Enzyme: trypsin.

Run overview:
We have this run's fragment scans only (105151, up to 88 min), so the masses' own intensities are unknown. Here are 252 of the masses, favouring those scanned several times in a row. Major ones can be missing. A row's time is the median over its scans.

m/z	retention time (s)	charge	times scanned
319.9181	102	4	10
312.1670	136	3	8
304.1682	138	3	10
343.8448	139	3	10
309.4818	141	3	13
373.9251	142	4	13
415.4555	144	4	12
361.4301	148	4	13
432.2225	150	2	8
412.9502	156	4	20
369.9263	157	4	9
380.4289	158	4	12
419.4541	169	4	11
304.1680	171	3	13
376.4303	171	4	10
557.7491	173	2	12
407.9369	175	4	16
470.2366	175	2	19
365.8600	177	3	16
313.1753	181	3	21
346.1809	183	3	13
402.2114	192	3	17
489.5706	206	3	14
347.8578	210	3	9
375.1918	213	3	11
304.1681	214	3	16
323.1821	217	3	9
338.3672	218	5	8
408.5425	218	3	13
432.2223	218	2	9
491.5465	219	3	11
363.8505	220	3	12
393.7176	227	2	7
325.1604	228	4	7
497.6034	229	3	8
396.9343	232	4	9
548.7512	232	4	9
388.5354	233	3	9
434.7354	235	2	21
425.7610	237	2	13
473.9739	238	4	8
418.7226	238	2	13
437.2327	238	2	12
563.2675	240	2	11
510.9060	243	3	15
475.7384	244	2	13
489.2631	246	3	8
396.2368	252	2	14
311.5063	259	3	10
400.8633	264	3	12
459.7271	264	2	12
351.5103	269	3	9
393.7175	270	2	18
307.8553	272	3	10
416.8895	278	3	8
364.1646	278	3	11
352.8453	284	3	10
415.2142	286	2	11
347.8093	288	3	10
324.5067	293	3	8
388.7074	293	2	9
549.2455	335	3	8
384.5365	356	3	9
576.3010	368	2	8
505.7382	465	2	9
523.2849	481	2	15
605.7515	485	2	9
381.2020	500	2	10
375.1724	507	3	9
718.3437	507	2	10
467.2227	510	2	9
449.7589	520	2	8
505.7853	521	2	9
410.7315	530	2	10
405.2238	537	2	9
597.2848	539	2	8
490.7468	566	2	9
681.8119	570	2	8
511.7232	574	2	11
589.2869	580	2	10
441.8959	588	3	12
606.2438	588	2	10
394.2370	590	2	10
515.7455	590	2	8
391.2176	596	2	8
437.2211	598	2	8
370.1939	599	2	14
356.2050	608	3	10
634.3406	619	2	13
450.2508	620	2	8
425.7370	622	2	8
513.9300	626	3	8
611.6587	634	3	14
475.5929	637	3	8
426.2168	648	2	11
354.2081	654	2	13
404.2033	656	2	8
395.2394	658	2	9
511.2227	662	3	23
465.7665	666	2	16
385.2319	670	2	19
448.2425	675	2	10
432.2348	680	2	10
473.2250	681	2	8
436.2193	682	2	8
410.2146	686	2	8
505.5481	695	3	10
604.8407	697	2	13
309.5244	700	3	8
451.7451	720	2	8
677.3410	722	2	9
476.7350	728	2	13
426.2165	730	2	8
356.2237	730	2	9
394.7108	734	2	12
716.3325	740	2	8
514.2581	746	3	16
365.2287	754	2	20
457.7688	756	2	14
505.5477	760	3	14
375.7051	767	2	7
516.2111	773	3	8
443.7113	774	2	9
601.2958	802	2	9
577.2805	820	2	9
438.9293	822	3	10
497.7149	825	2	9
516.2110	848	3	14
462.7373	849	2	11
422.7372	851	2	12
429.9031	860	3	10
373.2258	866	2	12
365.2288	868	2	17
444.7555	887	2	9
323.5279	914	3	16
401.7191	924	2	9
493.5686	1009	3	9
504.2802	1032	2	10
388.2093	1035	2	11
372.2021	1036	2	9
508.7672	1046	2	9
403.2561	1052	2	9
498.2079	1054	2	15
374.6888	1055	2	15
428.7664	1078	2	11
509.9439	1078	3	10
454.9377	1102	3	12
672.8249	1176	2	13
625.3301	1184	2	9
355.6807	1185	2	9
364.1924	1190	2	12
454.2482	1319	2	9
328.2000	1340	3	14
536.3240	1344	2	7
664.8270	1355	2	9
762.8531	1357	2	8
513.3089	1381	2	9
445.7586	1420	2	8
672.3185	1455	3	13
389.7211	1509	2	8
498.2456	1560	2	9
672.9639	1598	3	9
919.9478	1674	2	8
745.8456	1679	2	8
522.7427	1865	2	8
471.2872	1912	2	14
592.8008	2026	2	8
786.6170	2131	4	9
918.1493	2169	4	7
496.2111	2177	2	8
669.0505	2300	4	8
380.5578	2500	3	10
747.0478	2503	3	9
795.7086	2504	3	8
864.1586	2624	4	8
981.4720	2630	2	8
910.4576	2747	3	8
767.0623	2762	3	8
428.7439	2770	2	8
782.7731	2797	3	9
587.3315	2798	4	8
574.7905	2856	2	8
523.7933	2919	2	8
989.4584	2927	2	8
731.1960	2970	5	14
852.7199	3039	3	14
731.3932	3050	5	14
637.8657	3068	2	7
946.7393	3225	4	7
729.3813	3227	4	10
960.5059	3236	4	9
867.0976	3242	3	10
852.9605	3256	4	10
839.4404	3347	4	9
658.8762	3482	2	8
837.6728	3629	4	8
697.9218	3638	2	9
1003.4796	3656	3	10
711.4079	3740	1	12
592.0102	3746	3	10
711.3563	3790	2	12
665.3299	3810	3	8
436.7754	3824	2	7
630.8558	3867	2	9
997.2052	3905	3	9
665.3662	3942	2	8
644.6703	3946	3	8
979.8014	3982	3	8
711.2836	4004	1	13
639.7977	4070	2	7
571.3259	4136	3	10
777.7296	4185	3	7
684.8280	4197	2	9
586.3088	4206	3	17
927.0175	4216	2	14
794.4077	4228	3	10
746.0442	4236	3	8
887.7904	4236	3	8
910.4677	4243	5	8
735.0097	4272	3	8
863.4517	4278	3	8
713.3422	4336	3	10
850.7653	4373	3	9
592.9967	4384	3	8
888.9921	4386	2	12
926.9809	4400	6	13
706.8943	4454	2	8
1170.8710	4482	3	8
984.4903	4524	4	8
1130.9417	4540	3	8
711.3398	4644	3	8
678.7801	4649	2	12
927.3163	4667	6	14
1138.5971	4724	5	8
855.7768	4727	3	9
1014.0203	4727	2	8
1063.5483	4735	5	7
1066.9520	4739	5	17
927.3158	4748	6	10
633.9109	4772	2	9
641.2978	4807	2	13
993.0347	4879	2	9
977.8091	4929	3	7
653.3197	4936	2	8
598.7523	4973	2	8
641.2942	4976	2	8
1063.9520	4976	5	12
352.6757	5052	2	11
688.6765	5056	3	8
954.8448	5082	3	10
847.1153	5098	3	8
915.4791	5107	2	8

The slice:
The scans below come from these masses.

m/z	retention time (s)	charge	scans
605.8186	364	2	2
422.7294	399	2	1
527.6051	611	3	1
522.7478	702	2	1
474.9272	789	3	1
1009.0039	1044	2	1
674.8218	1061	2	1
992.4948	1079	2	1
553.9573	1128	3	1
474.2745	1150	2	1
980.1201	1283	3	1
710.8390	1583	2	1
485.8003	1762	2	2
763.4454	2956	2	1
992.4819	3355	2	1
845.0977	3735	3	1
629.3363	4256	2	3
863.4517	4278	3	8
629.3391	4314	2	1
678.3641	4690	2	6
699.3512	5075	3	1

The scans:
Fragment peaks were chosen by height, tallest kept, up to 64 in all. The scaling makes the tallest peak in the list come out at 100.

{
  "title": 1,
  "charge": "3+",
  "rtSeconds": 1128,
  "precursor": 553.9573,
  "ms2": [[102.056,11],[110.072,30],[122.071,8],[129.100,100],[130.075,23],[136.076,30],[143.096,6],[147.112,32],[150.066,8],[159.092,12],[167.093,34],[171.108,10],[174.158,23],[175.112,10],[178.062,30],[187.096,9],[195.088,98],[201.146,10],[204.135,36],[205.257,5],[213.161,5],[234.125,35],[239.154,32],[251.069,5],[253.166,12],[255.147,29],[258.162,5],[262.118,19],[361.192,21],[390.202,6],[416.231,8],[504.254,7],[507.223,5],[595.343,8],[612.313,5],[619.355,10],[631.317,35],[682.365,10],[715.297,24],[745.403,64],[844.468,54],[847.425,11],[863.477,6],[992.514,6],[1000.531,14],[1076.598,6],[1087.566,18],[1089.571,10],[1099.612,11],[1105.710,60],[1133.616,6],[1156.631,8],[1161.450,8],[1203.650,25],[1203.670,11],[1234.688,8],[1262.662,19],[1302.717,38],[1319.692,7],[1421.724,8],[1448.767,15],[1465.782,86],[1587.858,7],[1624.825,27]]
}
Matched peaks: {"147.112": "y1", "204.135": "y2", "167.093": "y3^2", "390.202": "y4", "847.425": "y8", "1203.650": "y11", "1302.717": "y12", "1465.782": "y13", "195.088": "b2", "1156.631": "b10", "1448.767": "y13-NH3", "102.056": "imm. E", "110.072": "imm. H", "136.076": "imm. Y"}
Shortlist:
  GHYVSLRPFVNGEGK, 99%

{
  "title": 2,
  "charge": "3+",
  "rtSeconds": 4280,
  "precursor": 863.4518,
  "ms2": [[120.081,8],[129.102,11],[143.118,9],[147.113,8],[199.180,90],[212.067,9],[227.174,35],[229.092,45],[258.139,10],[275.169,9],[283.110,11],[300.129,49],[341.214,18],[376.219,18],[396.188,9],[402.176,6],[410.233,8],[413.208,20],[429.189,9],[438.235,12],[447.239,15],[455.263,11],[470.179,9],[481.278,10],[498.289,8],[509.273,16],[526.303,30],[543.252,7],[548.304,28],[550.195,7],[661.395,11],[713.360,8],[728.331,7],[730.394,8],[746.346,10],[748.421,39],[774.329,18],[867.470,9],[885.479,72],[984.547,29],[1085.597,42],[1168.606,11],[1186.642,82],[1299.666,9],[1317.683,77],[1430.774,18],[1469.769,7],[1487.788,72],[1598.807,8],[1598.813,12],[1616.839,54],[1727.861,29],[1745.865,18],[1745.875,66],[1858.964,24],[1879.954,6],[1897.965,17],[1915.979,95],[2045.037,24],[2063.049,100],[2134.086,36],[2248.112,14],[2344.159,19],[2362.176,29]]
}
Matched peaks: {"147.113": "y1", "275.169": "y2", "376.219": "y3", "548.304": "y5", "661.395": "y6", "748.421": "y7", "885.479": "y8", "984.547": "y9", "1085.597": "y10", "1186.642": "y11", "1317.683": "y12", "1430.774": "y13", "1487.788": "y14", "1616.839": "y15", "1745.875": "y16", "1858.964": "y17", "1915.979": "y18", "2063.049": "y19", "2134.086": "y20", "2248.112": "y21", "2362.176": "y22", "227.174": "b2", "341.214": "b3", "455.263": "b4", "526.303": "b5", "730.394": "b7", "129.102": "y1-H2O", "867.470": "y8-H2O", "1299.666": "y12-H2O", "1469.769": "y14-H2O", "1598.813": "y15-H2O", "1727.861": "y16-H2O", "1897.965": "y18-H2O", "2045.037": "y19-H2O", "2344.159": "y22-H2O", "438.235": "b4-NH3", "509.273": "b5-NH3", "713.360": "b7-NH3", "199.180": "a2", "229.092": "int NN", "300.129": "int NNA", "120.081": "imm. F"}
Shortlist:
  IINNAFGIEEGLMTTVHSITATQK, 99%

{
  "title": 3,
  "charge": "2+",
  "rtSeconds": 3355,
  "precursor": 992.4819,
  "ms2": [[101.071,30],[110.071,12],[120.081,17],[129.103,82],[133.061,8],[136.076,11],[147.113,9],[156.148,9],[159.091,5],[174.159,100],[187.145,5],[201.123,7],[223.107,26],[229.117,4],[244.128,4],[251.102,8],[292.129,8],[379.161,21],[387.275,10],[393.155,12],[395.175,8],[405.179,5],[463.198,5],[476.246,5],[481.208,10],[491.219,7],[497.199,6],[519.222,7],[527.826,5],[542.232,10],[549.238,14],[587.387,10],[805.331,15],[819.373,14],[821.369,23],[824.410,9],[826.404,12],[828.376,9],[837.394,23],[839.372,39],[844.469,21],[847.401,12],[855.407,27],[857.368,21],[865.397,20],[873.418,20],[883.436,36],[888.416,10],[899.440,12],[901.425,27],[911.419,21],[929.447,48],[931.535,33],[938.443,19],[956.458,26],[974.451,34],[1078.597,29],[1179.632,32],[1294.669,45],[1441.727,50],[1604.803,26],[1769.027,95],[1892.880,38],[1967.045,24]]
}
Matched peaks: {"387.275": "y3", "587.387": "y5", "931.535": "y8", "1078.597": "y9", "1179.632": "y10", "1294.669": "y11", "1441.727": "y12", "1604.803": "y13", "251.102": "b2", "379.161": "b3", "542.232": "b4", "223.107": "a2", "101.071": "imm. Q", "120.081": "imm. F", "136.076": "imm. Y"}
Shortlist:
  SYQYFDTFSQESILVR at M+1, 99%

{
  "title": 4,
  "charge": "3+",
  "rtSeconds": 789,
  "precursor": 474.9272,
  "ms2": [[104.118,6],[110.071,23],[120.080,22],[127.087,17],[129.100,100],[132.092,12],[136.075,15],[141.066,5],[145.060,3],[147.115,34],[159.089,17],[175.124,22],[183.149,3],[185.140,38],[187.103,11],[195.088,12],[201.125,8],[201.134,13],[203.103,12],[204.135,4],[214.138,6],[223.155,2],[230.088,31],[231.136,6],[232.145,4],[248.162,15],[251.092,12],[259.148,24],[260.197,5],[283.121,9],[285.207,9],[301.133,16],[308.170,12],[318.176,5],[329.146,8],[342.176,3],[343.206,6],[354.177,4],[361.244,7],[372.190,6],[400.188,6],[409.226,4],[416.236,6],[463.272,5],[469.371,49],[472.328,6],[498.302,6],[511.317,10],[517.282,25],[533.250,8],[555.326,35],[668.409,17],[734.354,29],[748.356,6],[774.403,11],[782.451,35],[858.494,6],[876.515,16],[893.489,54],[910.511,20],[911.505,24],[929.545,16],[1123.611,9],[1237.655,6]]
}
Matched peaks: {"147.115": "y1", "248.162": "y2", "361.244": "y3", "498.302": "y4", "555.326": "y5", "668.409": "y6", "782.451": "y7", "910.511": "y8", "1123.611": "y11", "231.136": "y2-NH3", "893.489": "y8-NH3", "308.170": "int IGH", "329.146": "int DGGV", "342.176": "int VQN", "110.071": "imm. H"}
Shortlist:
  IADGGVQNIGHITK, 99%

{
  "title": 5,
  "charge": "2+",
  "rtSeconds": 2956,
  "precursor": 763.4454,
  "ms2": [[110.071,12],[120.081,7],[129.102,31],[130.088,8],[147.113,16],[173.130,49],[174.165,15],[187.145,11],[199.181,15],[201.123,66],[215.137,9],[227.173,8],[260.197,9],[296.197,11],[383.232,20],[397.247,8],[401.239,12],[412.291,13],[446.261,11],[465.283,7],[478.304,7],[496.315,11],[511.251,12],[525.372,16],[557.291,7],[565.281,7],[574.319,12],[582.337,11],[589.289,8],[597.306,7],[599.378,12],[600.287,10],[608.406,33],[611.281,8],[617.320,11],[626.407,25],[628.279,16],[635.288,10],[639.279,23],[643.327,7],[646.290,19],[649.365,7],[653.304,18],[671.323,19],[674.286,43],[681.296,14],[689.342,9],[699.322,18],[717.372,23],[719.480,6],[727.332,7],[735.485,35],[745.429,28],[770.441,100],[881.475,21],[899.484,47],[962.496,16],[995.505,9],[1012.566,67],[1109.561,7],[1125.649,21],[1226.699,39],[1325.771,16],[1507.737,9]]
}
Matched peaks: {"147.113": "y1", "260.197": "y2", "446.261": "y4", "574.319": "y5", "770.441": "y7", "899.484": "y8", "1012.566": "y9", "1125.649": "y10", "1226.699": "y11", "1325.771": "y12", "201.123": "b2", "401.239": "b4", "129.102": "y1-H2O", "130.088": "y1-NH3", "557.291": "y5-NH3", "881.475": "y8-H2O", "383.232": "b4-H2O", "496.315": "b5-H2O", "173.130": "a2", "187.145": "int TL-CO", "199.181": "int LL-CO", "215.137": "int TL", "227.173": "int LL", "511.251": "int PVQGE"}
Shortlist:
  TVVTLLEPVQGEIK, 99%

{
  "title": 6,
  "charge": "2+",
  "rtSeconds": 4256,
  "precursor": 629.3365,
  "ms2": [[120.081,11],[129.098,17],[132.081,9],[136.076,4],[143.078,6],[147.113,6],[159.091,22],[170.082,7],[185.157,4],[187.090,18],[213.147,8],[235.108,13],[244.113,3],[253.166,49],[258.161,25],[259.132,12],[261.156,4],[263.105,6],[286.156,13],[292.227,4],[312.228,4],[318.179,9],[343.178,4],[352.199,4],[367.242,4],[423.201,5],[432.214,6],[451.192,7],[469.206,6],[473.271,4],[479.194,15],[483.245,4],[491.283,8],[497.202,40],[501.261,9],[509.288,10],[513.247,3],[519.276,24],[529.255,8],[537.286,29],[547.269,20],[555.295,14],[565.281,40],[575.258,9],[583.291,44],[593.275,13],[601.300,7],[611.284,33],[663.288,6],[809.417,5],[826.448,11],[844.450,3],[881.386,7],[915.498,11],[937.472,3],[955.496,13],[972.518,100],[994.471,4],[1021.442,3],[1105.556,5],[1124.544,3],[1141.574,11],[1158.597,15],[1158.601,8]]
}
Matched peaks: {"147.113": "y1", "261.156": "y2", "318.179": "y3", "432.214": "y4", "972.518": "y8", "1158.601": "y10", "826.448": "b7", "955.496": "y8-NH3", "1141.574": "y10-NH3", "809.417": "b7-NH3", "159.091": "imm. W"}
Shortlist:
  VGERVWVNGNK, 98%

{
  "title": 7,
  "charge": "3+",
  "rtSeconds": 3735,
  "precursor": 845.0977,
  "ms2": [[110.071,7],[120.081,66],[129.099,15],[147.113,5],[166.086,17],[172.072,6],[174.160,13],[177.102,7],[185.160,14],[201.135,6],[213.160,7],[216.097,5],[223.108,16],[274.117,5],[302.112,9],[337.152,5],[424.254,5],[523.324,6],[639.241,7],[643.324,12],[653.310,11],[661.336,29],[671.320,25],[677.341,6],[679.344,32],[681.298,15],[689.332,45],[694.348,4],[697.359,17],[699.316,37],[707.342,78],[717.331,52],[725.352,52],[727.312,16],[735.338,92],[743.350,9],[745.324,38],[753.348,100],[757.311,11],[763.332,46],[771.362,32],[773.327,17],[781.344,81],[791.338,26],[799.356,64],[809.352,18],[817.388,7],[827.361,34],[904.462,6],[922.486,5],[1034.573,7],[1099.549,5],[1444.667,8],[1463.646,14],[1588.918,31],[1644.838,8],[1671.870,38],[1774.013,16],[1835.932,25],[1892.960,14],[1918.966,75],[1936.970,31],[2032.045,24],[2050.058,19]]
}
Matched peaks: {"166.086": "y1", "223.108": "y2", "337.152": "y3", "671.320": "y11^2", "213.160": "b2", "1034.573": "b9", "1835.932": "b16", "1936.970": "b17", "2050.058": "b18", "424.254": "b4-H2O", "523.324": "b5-H2O", "1918.966": "b17-H2O", "2032.045": "b18-H2O", "110.071": "imm. H", "120.081": "imm. F"}
Shortlist:
  LVQTVHDLQGTITHEYTLFNGF, 90%

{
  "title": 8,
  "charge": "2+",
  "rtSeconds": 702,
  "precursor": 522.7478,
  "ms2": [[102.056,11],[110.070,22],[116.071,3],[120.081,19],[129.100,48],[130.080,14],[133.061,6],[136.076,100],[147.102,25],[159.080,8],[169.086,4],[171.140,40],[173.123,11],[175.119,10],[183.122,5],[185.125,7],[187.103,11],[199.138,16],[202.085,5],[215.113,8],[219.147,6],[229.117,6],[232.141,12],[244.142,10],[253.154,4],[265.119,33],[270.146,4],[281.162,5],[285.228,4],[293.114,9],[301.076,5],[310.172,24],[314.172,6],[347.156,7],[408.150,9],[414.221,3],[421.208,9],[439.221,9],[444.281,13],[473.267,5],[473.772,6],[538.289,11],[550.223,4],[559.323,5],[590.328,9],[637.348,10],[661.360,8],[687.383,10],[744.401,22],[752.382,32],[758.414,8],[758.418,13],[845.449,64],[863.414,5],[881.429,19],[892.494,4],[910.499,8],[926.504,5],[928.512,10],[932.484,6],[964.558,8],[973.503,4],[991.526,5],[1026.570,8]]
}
Matched peaks: {"310.172": "y2", "439.221": "y3", "538.289": "y4", "637.348": "y5", "752.382": "y6", "881.429": "y7", "293.114": "b2", "421.208": "y3-H2O", "863.414": "y7-H2O", "265.119": "a2", "314.172": "int DVV", "102.056": "imm. E", "136.076": "imm. Y"}
Shortlist:
  YEDVVEYK, 99%

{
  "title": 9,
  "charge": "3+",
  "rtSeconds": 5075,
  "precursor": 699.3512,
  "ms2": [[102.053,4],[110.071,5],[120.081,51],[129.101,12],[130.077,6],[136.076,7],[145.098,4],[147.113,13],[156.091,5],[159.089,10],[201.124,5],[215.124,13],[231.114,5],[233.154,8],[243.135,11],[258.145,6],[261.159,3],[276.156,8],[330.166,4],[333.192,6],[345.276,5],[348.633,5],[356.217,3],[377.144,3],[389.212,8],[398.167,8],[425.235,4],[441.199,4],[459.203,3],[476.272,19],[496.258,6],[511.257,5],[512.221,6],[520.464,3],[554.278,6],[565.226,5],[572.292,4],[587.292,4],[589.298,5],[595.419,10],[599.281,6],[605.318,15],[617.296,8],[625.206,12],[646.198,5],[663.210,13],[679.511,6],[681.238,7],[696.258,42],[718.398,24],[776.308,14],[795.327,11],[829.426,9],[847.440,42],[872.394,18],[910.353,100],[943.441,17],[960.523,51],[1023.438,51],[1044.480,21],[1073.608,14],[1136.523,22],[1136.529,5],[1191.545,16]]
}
Matched peaks: {"147.113": "y1", "276.156": "y2", "476.272": "y4", "605.318": "y5", "718.398": "y6", "847.440": "y7", "960.523": "y8", "1073.608": "y9", "696.258": "b7", "348.633": "b7^2", "795.327": "b8", "398.167": "b8^2", "910.353": "b9", "1023.438": "b10", "512.221": "b10^2", "1136.523": "b11", "129.101": "y1-H2O", "258.145": "y2-H2O", "829.426": "y7-H2O", "201.124": "int SI", "243.135": "int LE", "330.166": "int IES", "356.217": "int LLE", "110.071": "imm. H"}
Shortlist:
  HN(+0.98)GEADAVDLLLEIESIEK, 90%

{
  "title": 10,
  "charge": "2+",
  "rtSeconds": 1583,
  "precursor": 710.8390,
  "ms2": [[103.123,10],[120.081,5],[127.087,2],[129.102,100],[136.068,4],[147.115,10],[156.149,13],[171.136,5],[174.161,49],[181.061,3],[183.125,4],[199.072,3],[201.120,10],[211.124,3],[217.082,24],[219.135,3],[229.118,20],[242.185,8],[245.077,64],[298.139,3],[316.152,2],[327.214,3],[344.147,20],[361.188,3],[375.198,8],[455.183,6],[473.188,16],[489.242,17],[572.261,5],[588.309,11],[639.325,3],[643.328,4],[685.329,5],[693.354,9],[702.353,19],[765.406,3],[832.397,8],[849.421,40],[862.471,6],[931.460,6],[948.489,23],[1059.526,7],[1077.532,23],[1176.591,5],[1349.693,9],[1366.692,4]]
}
Matched peaks: {"147.115": "y1", "375.198": "y3", "489.242": "y4", "588.309": "y5", "702.353": "y6", "849.421": "y7", "948.489": "y8", "1077.532": "y9", "1176.591": "y10", "245.077": "b2", "344.147": "b3", "473.188": "b4", "572.261": "b5", "129.102": "y1-H2O", "685.329": "y6-NH3", "832.397": "y7-NH3", "931.460": "y8-NH3", "1059.526": "y9-H2O", "217.082": "a2", "316.152": "a3", "229.118": "int EV", "361.188": "int VFN", "120.081": "imm. F"}
Shortlist:
  DEVEVFNVNNNK, 99%

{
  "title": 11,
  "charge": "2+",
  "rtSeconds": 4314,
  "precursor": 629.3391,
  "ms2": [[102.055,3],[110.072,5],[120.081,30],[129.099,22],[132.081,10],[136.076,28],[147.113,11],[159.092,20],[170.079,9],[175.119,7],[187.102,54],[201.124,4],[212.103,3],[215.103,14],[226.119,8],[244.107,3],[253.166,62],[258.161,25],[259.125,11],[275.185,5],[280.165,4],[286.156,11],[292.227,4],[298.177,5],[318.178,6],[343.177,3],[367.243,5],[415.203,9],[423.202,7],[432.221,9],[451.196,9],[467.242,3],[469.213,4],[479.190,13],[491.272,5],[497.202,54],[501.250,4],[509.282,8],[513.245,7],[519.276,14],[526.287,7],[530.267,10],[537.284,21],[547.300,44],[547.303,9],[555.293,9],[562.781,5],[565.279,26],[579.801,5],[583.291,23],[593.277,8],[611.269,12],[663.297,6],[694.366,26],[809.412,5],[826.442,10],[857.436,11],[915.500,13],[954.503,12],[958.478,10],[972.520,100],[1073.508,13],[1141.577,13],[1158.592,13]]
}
Same precursor as scan 6. The peaks in common include that scan's b7, y1, y3, y4, y8 and y10.
Matched peaks: {"147.113": "y1", "318.178": "y3", "432.221": "y4", "972.520": "y8", "1158.592": "y10", "579.801": "y10^2", "826.442": "b7", "1141.577": "y10-NH3", "809.412": "b7-NH3", "129.099": "a2", "102.055": "imm. E", "159.092": "imm. W"}
Shortlist:
  VGERVWVNGNK, 95%

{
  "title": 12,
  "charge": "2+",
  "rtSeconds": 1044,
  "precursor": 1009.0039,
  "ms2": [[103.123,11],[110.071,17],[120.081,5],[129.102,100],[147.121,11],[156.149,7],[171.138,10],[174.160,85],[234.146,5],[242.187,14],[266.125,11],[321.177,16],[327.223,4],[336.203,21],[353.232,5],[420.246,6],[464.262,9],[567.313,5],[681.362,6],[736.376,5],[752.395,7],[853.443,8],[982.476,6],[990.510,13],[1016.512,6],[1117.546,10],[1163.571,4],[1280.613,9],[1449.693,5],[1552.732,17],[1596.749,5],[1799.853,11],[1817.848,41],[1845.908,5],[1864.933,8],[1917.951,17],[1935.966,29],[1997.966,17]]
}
Matched peaks: {"234.146": "y2", "321.177": "y3", "420.246": "y4", "567.313": "y5", "681.362": "y6", "752.395": "y7", "853.443": "y8", "1016.512": "y9", "1117.546": "y10", "1280.613": "y11", "1552.732": "y14", "1817.848": "y16", "336.203": "b3", "464.262": "b4", "736.376": "b7", "1596.749": "b14", "129.102": "y1-H2O", "1799.853": "y16-H2O", "982.476": "b9-H2O", "110.071": "imm. H", "120.081": "imm. F"}
Shortlist:
  VVHQGSQYTYTANFVSSK at M+1, 90%

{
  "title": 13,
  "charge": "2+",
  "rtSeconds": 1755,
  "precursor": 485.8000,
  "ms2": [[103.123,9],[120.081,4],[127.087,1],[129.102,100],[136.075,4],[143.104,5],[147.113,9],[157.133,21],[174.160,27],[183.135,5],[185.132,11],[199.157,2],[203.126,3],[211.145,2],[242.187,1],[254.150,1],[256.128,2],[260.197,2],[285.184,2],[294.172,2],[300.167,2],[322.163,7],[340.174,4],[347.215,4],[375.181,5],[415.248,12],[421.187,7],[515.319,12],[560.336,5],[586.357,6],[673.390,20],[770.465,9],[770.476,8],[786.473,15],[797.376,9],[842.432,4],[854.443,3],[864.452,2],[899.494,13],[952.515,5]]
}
Matched peaks: {"147.113": "y1", "260.197": "y2", "515.319": "y5", "586.357": "y6", "673.390": "y7", "786.473": "y8", "129.102": "y1-H2O", "242.187": "y2-H2O", "157.133": "a2", "256.128": "int SAP"}
Shortlist:
  ALLSAPASLK, 99%

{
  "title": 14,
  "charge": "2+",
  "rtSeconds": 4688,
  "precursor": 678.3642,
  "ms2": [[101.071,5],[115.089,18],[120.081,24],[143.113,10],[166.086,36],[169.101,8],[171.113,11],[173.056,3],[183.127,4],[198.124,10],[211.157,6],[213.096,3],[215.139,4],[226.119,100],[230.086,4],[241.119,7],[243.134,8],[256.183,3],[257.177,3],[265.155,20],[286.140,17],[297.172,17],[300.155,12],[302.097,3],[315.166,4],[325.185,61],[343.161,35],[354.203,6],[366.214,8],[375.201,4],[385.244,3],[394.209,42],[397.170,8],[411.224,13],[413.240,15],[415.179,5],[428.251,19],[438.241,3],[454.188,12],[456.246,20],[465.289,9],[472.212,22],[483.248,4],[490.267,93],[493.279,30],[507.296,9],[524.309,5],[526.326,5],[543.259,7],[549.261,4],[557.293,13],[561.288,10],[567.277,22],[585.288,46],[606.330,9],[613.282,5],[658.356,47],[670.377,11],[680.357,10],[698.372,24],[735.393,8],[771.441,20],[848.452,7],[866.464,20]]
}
Matched peaks: {"166.086": "y1", "265.155": "y2", "490.267": "y4", "658.356": "y6", "771.441": "y7", "173.056": "b2", "286.140": "b3", "343.161": "b4", "456.246": "b5", "585.288": "b6", "698.372": "b7", "866.464": "b9", "375.201": "y3-H2O", "567.277": "b6-H2O", "680.357": "b7-H2O", "848.452": "b9-H2O", "315.166": "a4", "428.251": "a5", "557.293": "a6", "670.377": "a7", "171.113": "int LG", "198.124": "int PQ-CO", "215.139": "int IE-CO", "226.119": "int PQ", "243.134": "int IE", "300.155": "int GIE", "325.185": "int PQV", "394.209": "int PAPQ", "411.224": "int EIPA", "413.240": "int LGIE", "493.279": "int PAPQV", "101.071": "imm. Q", "120.081": "imm. F"}
Shortlist:
  GDLGIEIPAPQVF, 99%

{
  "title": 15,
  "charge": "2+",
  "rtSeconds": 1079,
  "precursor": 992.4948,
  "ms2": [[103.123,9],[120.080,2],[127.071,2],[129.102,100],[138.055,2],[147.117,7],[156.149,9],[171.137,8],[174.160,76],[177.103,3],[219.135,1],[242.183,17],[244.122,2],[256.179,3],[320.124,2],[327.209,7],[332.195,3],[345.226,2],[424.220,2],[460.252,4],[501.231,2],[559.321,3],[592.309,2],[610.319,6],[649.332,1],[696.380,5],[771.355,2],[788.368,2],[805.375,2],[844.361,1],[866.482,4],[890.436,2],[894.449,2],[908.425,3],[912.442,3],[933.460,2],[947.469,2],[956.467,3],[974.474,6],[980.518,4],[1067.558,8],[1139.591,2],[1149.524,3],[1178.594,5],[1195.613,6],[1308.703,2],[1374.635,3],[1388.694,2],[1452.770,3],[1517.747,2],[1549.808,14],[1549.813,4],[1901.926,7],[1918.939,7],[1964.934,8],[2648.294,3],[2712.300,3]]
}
Matched peaks: {"332.195": "y3", "460.252": "y4", "559.321": "y5", "696.380": "y6", "866.482": "y8", "980.518": "y9", "1067.558": "y10", "1195.613": "y11", "1308.703": "y12", "1452.770": "y14", "1549.808": "y15", "320.124": "b3", "129.102": "y1-H2O", "1178.594": "y11-NH3", "177.103": "a2", "120.080": "imm. F"}
Shortlist:
  GFDNPSGLQSNGLHVQGQK at M+1, 85%

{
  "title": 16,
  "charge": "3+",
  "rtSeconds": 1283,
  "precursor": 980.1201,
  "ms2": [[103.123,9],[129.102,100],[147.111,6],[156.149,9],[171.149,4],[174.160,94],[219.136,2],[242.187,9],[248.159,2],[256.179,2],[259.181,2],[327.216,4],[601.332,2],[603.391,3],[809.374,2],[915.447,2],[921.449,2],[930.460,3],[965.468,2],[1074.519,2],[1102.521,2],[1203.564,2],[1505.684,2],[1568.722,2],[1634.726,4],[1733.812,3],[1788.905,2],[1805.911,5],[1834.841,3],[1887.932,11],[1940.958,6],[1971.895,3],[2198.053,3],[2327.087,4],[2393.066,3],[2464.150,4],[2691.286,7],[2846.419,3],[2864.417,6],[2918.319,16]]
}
Matched peaks: {"147.111": "y1", "248.159": "y2", "601.332": "y7", "1074.519": "y11", "1203.564": "y12", "1568.722": "y15", "1834.841": "y17", "1971.895": "y18", "2198.053": "y20", "2327.087": "y21", "2464.150": "y22", "965.468": "b8", "1102.521": "b9", "1505.684": "b12", "1634.726": "b13", "1733.812": "b14", "2393.066": "b20", "129.102": "y1-H2O"}
Shortlist:
  EDVEHELLHHEHEVEESEQGPAGATK at M+2, 90%

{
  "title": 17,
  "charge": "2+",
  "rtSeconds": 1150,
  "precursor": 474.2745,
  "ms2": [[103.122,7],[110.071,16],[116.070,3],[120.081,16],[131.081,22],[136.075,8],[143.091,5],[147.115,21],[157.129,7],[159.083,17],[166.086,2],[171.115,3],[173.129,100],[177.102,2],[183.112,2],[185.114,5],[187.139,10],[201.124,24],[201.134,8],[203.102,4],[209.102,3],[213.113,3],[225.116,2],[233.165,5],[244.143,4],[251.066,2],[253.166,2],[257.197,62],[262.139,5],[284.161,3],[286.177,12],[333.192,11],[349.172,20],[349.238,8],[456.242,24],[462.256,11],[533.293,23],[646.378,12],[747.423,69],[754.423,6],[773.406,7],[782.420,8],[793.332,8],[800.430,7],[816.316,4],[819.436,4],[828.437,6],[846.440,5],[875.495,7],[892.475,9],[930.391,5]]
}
Matched peaks: {"147.115": "y1", "262.139": "y2", "349.172": "y3", "462.256": "y4", "533.293": "y5", "646.378": "y6", "747.423": "y7", "201.124": "b2", "183.112": "b2-H2O", "284.161": "b3-H2O", "173.129": "a2", "286.177": "int TLA"}
Shortlist:
  TVTLAISDK, 99%

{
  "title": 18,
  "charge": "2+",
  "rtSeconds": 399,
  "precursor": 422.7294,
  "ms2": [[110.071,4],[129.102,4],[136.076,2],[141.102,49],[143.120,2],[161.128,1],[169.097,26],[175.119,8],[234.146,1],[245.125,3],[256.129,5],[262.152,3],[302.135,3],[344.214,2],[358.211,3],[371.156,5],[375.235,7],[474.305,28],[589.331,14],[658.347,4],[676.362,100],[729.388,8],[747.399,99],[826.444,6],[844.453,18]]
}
Matched peaks: {"175.119": "y1", "262.152": "y2", "375.235": "y3", "474.305": "y4", "589.331": "y5", "676.362": "y6", "747.399": "y7", "169.097": "b2", "256.129": "b3", "371.156": "b4", "245.125": "y2-NH3", "358.211": "y3-NH3", "658.347": "y6-H2O", "729.388": "y7-H2O", "141.102": "a2", "844.453": "precursor", "302.135": "int SDV"}
Shortlist:
  PASDVLSR, 99%

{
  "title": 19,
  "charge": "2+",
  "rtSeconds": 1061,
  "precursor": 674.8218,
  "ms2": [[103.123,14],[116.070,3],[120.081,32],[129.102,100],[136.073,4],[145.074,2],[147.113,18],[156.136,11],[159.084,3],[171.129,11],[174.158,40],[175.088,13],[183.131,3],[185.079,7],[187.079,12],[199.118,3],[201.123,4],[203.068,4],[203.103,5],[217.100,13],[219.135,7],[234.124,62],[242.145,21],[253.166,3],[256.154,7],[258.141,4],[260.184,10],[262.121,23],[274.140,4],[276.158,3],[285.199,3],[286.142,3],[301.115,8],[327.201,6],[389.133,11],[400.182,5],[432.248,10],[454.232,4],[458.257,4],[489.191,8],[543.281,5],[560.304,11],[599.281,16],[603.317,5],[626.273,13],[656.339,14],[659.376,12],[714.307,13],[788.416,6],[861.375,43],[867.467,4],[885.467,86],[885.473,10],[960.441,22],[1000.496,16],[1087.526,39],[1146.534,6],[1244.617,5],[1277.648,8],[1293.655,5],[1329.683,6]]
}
Matched peaks: {"147.113": "y1", "432.248": "y4", "560.304": "y5", "659.376": "y6", "788.416": "y7", "885.467": "y8", "1000.496": "y9", "1087.526": "y10", "262.121": "b2", "129.102": "y1-H2O", "543.281": "y5-NH3", "867.467": "y8-H2O", "234.124": "a2", "286.142": "int GDI", "301.115": "int QGD", "400.182": "int VQGD", "454.232": "int PEVQ", "120.081": "imm. F"}
Shortlist:
  NFSDPEVQGDIK, 99%

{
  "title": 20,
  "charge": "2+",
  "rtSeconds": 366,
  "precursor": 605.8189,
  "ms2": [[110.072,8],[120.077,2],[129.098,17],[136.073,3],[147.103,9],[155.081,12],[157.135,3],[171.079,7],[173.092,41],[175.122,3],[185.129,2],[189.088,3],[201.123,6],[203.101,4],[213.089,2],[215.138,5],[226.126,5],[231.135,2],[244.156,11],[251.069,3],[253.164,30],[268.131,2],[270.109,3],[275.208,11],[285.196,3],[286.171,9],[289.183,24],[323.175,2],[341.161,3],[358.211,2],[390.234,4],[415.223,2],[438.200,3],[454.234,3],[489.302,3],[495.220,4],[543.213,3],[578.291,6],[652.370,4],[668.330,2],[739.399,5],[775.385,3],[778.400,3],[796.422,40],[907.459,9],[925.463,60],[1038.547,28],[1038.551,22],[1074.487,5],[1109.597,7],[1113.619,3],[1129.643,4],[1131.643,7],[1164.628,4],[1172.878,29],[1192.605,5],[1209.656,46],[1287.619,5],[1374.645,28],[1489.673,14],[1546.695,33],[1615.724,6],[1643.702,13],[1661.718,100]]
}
Matched peaks: {"275.208": "y2", "390.234": "y3", "489.302": "y4", "652.370": "y5", "739.399": "y6", "796.422": "y7", "925.463": "y8", "1038.547": "y9", "173.092": "b2", "415.223": "b4", "907.459": "y8-H2O", "155.081": "b2-H2O", "454.234": "b5-H2O"}
Shortlist:
  TAIEGSYVDKK, 99%

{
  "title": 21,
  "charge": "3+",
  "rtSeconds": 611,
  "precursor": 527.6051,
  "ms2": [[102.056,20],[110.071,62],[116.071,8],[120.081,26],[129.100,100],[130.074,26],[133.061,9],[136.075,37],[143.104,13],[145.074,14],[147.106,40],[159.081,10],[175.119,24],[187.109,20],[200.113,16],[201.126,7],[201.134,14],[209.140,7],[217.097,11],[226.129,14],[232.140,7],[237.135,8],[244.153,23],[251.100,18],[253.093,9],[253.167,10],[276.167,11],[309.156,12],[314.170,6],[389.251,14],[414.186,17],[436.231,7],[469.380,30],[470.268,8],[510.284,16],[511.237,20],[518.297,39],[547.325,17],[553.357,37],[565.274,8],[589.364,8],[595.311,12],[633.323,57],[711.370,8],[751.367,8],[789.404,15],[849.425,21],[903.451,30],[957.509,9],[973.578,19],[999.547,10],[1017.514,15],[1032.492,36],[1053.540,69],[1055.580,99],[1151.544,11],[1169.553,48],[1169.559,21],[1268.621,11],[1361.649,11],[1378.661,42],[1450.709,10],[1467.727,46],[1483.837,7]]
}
Matched peaks: {"175.119": "y1", "276.167": "y2", "389.251": "y3", "518.297": "y4", "633.323": "y5", "789.404": "y7", "903.451": "y8", "1032.492": "y9", "1169.553": "y10", "1268.621": "y11", "1467.727": "y13", "849.425": "b8", "130.074": "y2-NH3^2", "1151.544": "y10-H2O", "1378.661": "y12-H2O", "1450.709": "y13-NH3", "436.231": "int AQVH", "102.056": "imm. E", "110.071": "imm. H"}
Shortlist:
  LAQVHENGVDEITR, 99%

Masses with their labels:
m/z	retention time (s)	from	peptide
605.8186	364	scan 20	TAIEGSYVDKK
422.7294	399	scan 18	PASDVLSR
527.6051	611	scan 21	LAQVHENGVDEITR
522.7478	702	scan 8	YEDVVEYK
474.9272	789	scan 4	IADGGVQNIGHITK
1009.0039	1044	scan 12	VVHQGSQYTYTANFVSSK at M+1
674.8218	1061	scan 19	NFSDPEVQGDIK
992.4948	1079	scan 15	GFDNPSGLQSNGLHVQGQK at M+1
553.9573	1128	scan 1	GHYVSLRPFVNGEGK
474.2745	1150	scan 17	TVTLAISDK
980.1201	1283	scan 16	EDVEHELLHHEHEVEESEQGPAGATK at M+2
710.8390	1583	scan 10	DEVEVFNVNNNK
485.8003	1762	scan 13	ALLSAPASLK
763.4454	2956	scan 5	TVVTLLEPVQGEIK
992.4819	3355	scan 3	SYQYFDTFSQESILVR at M+1
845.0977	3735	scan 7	LVQTVHDLQGTITHEYTLFNGF
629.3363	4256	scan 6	VGERVWVNGNK
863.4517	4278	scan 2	IINNAFGIEEGLMTTVHSITATQK
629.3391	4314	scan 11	VGERVWVNGNK
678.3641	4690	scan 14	GDLGIEIPAPQVF
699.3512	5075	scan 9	HN(+0.98)GEADAVDLLLEIESIEK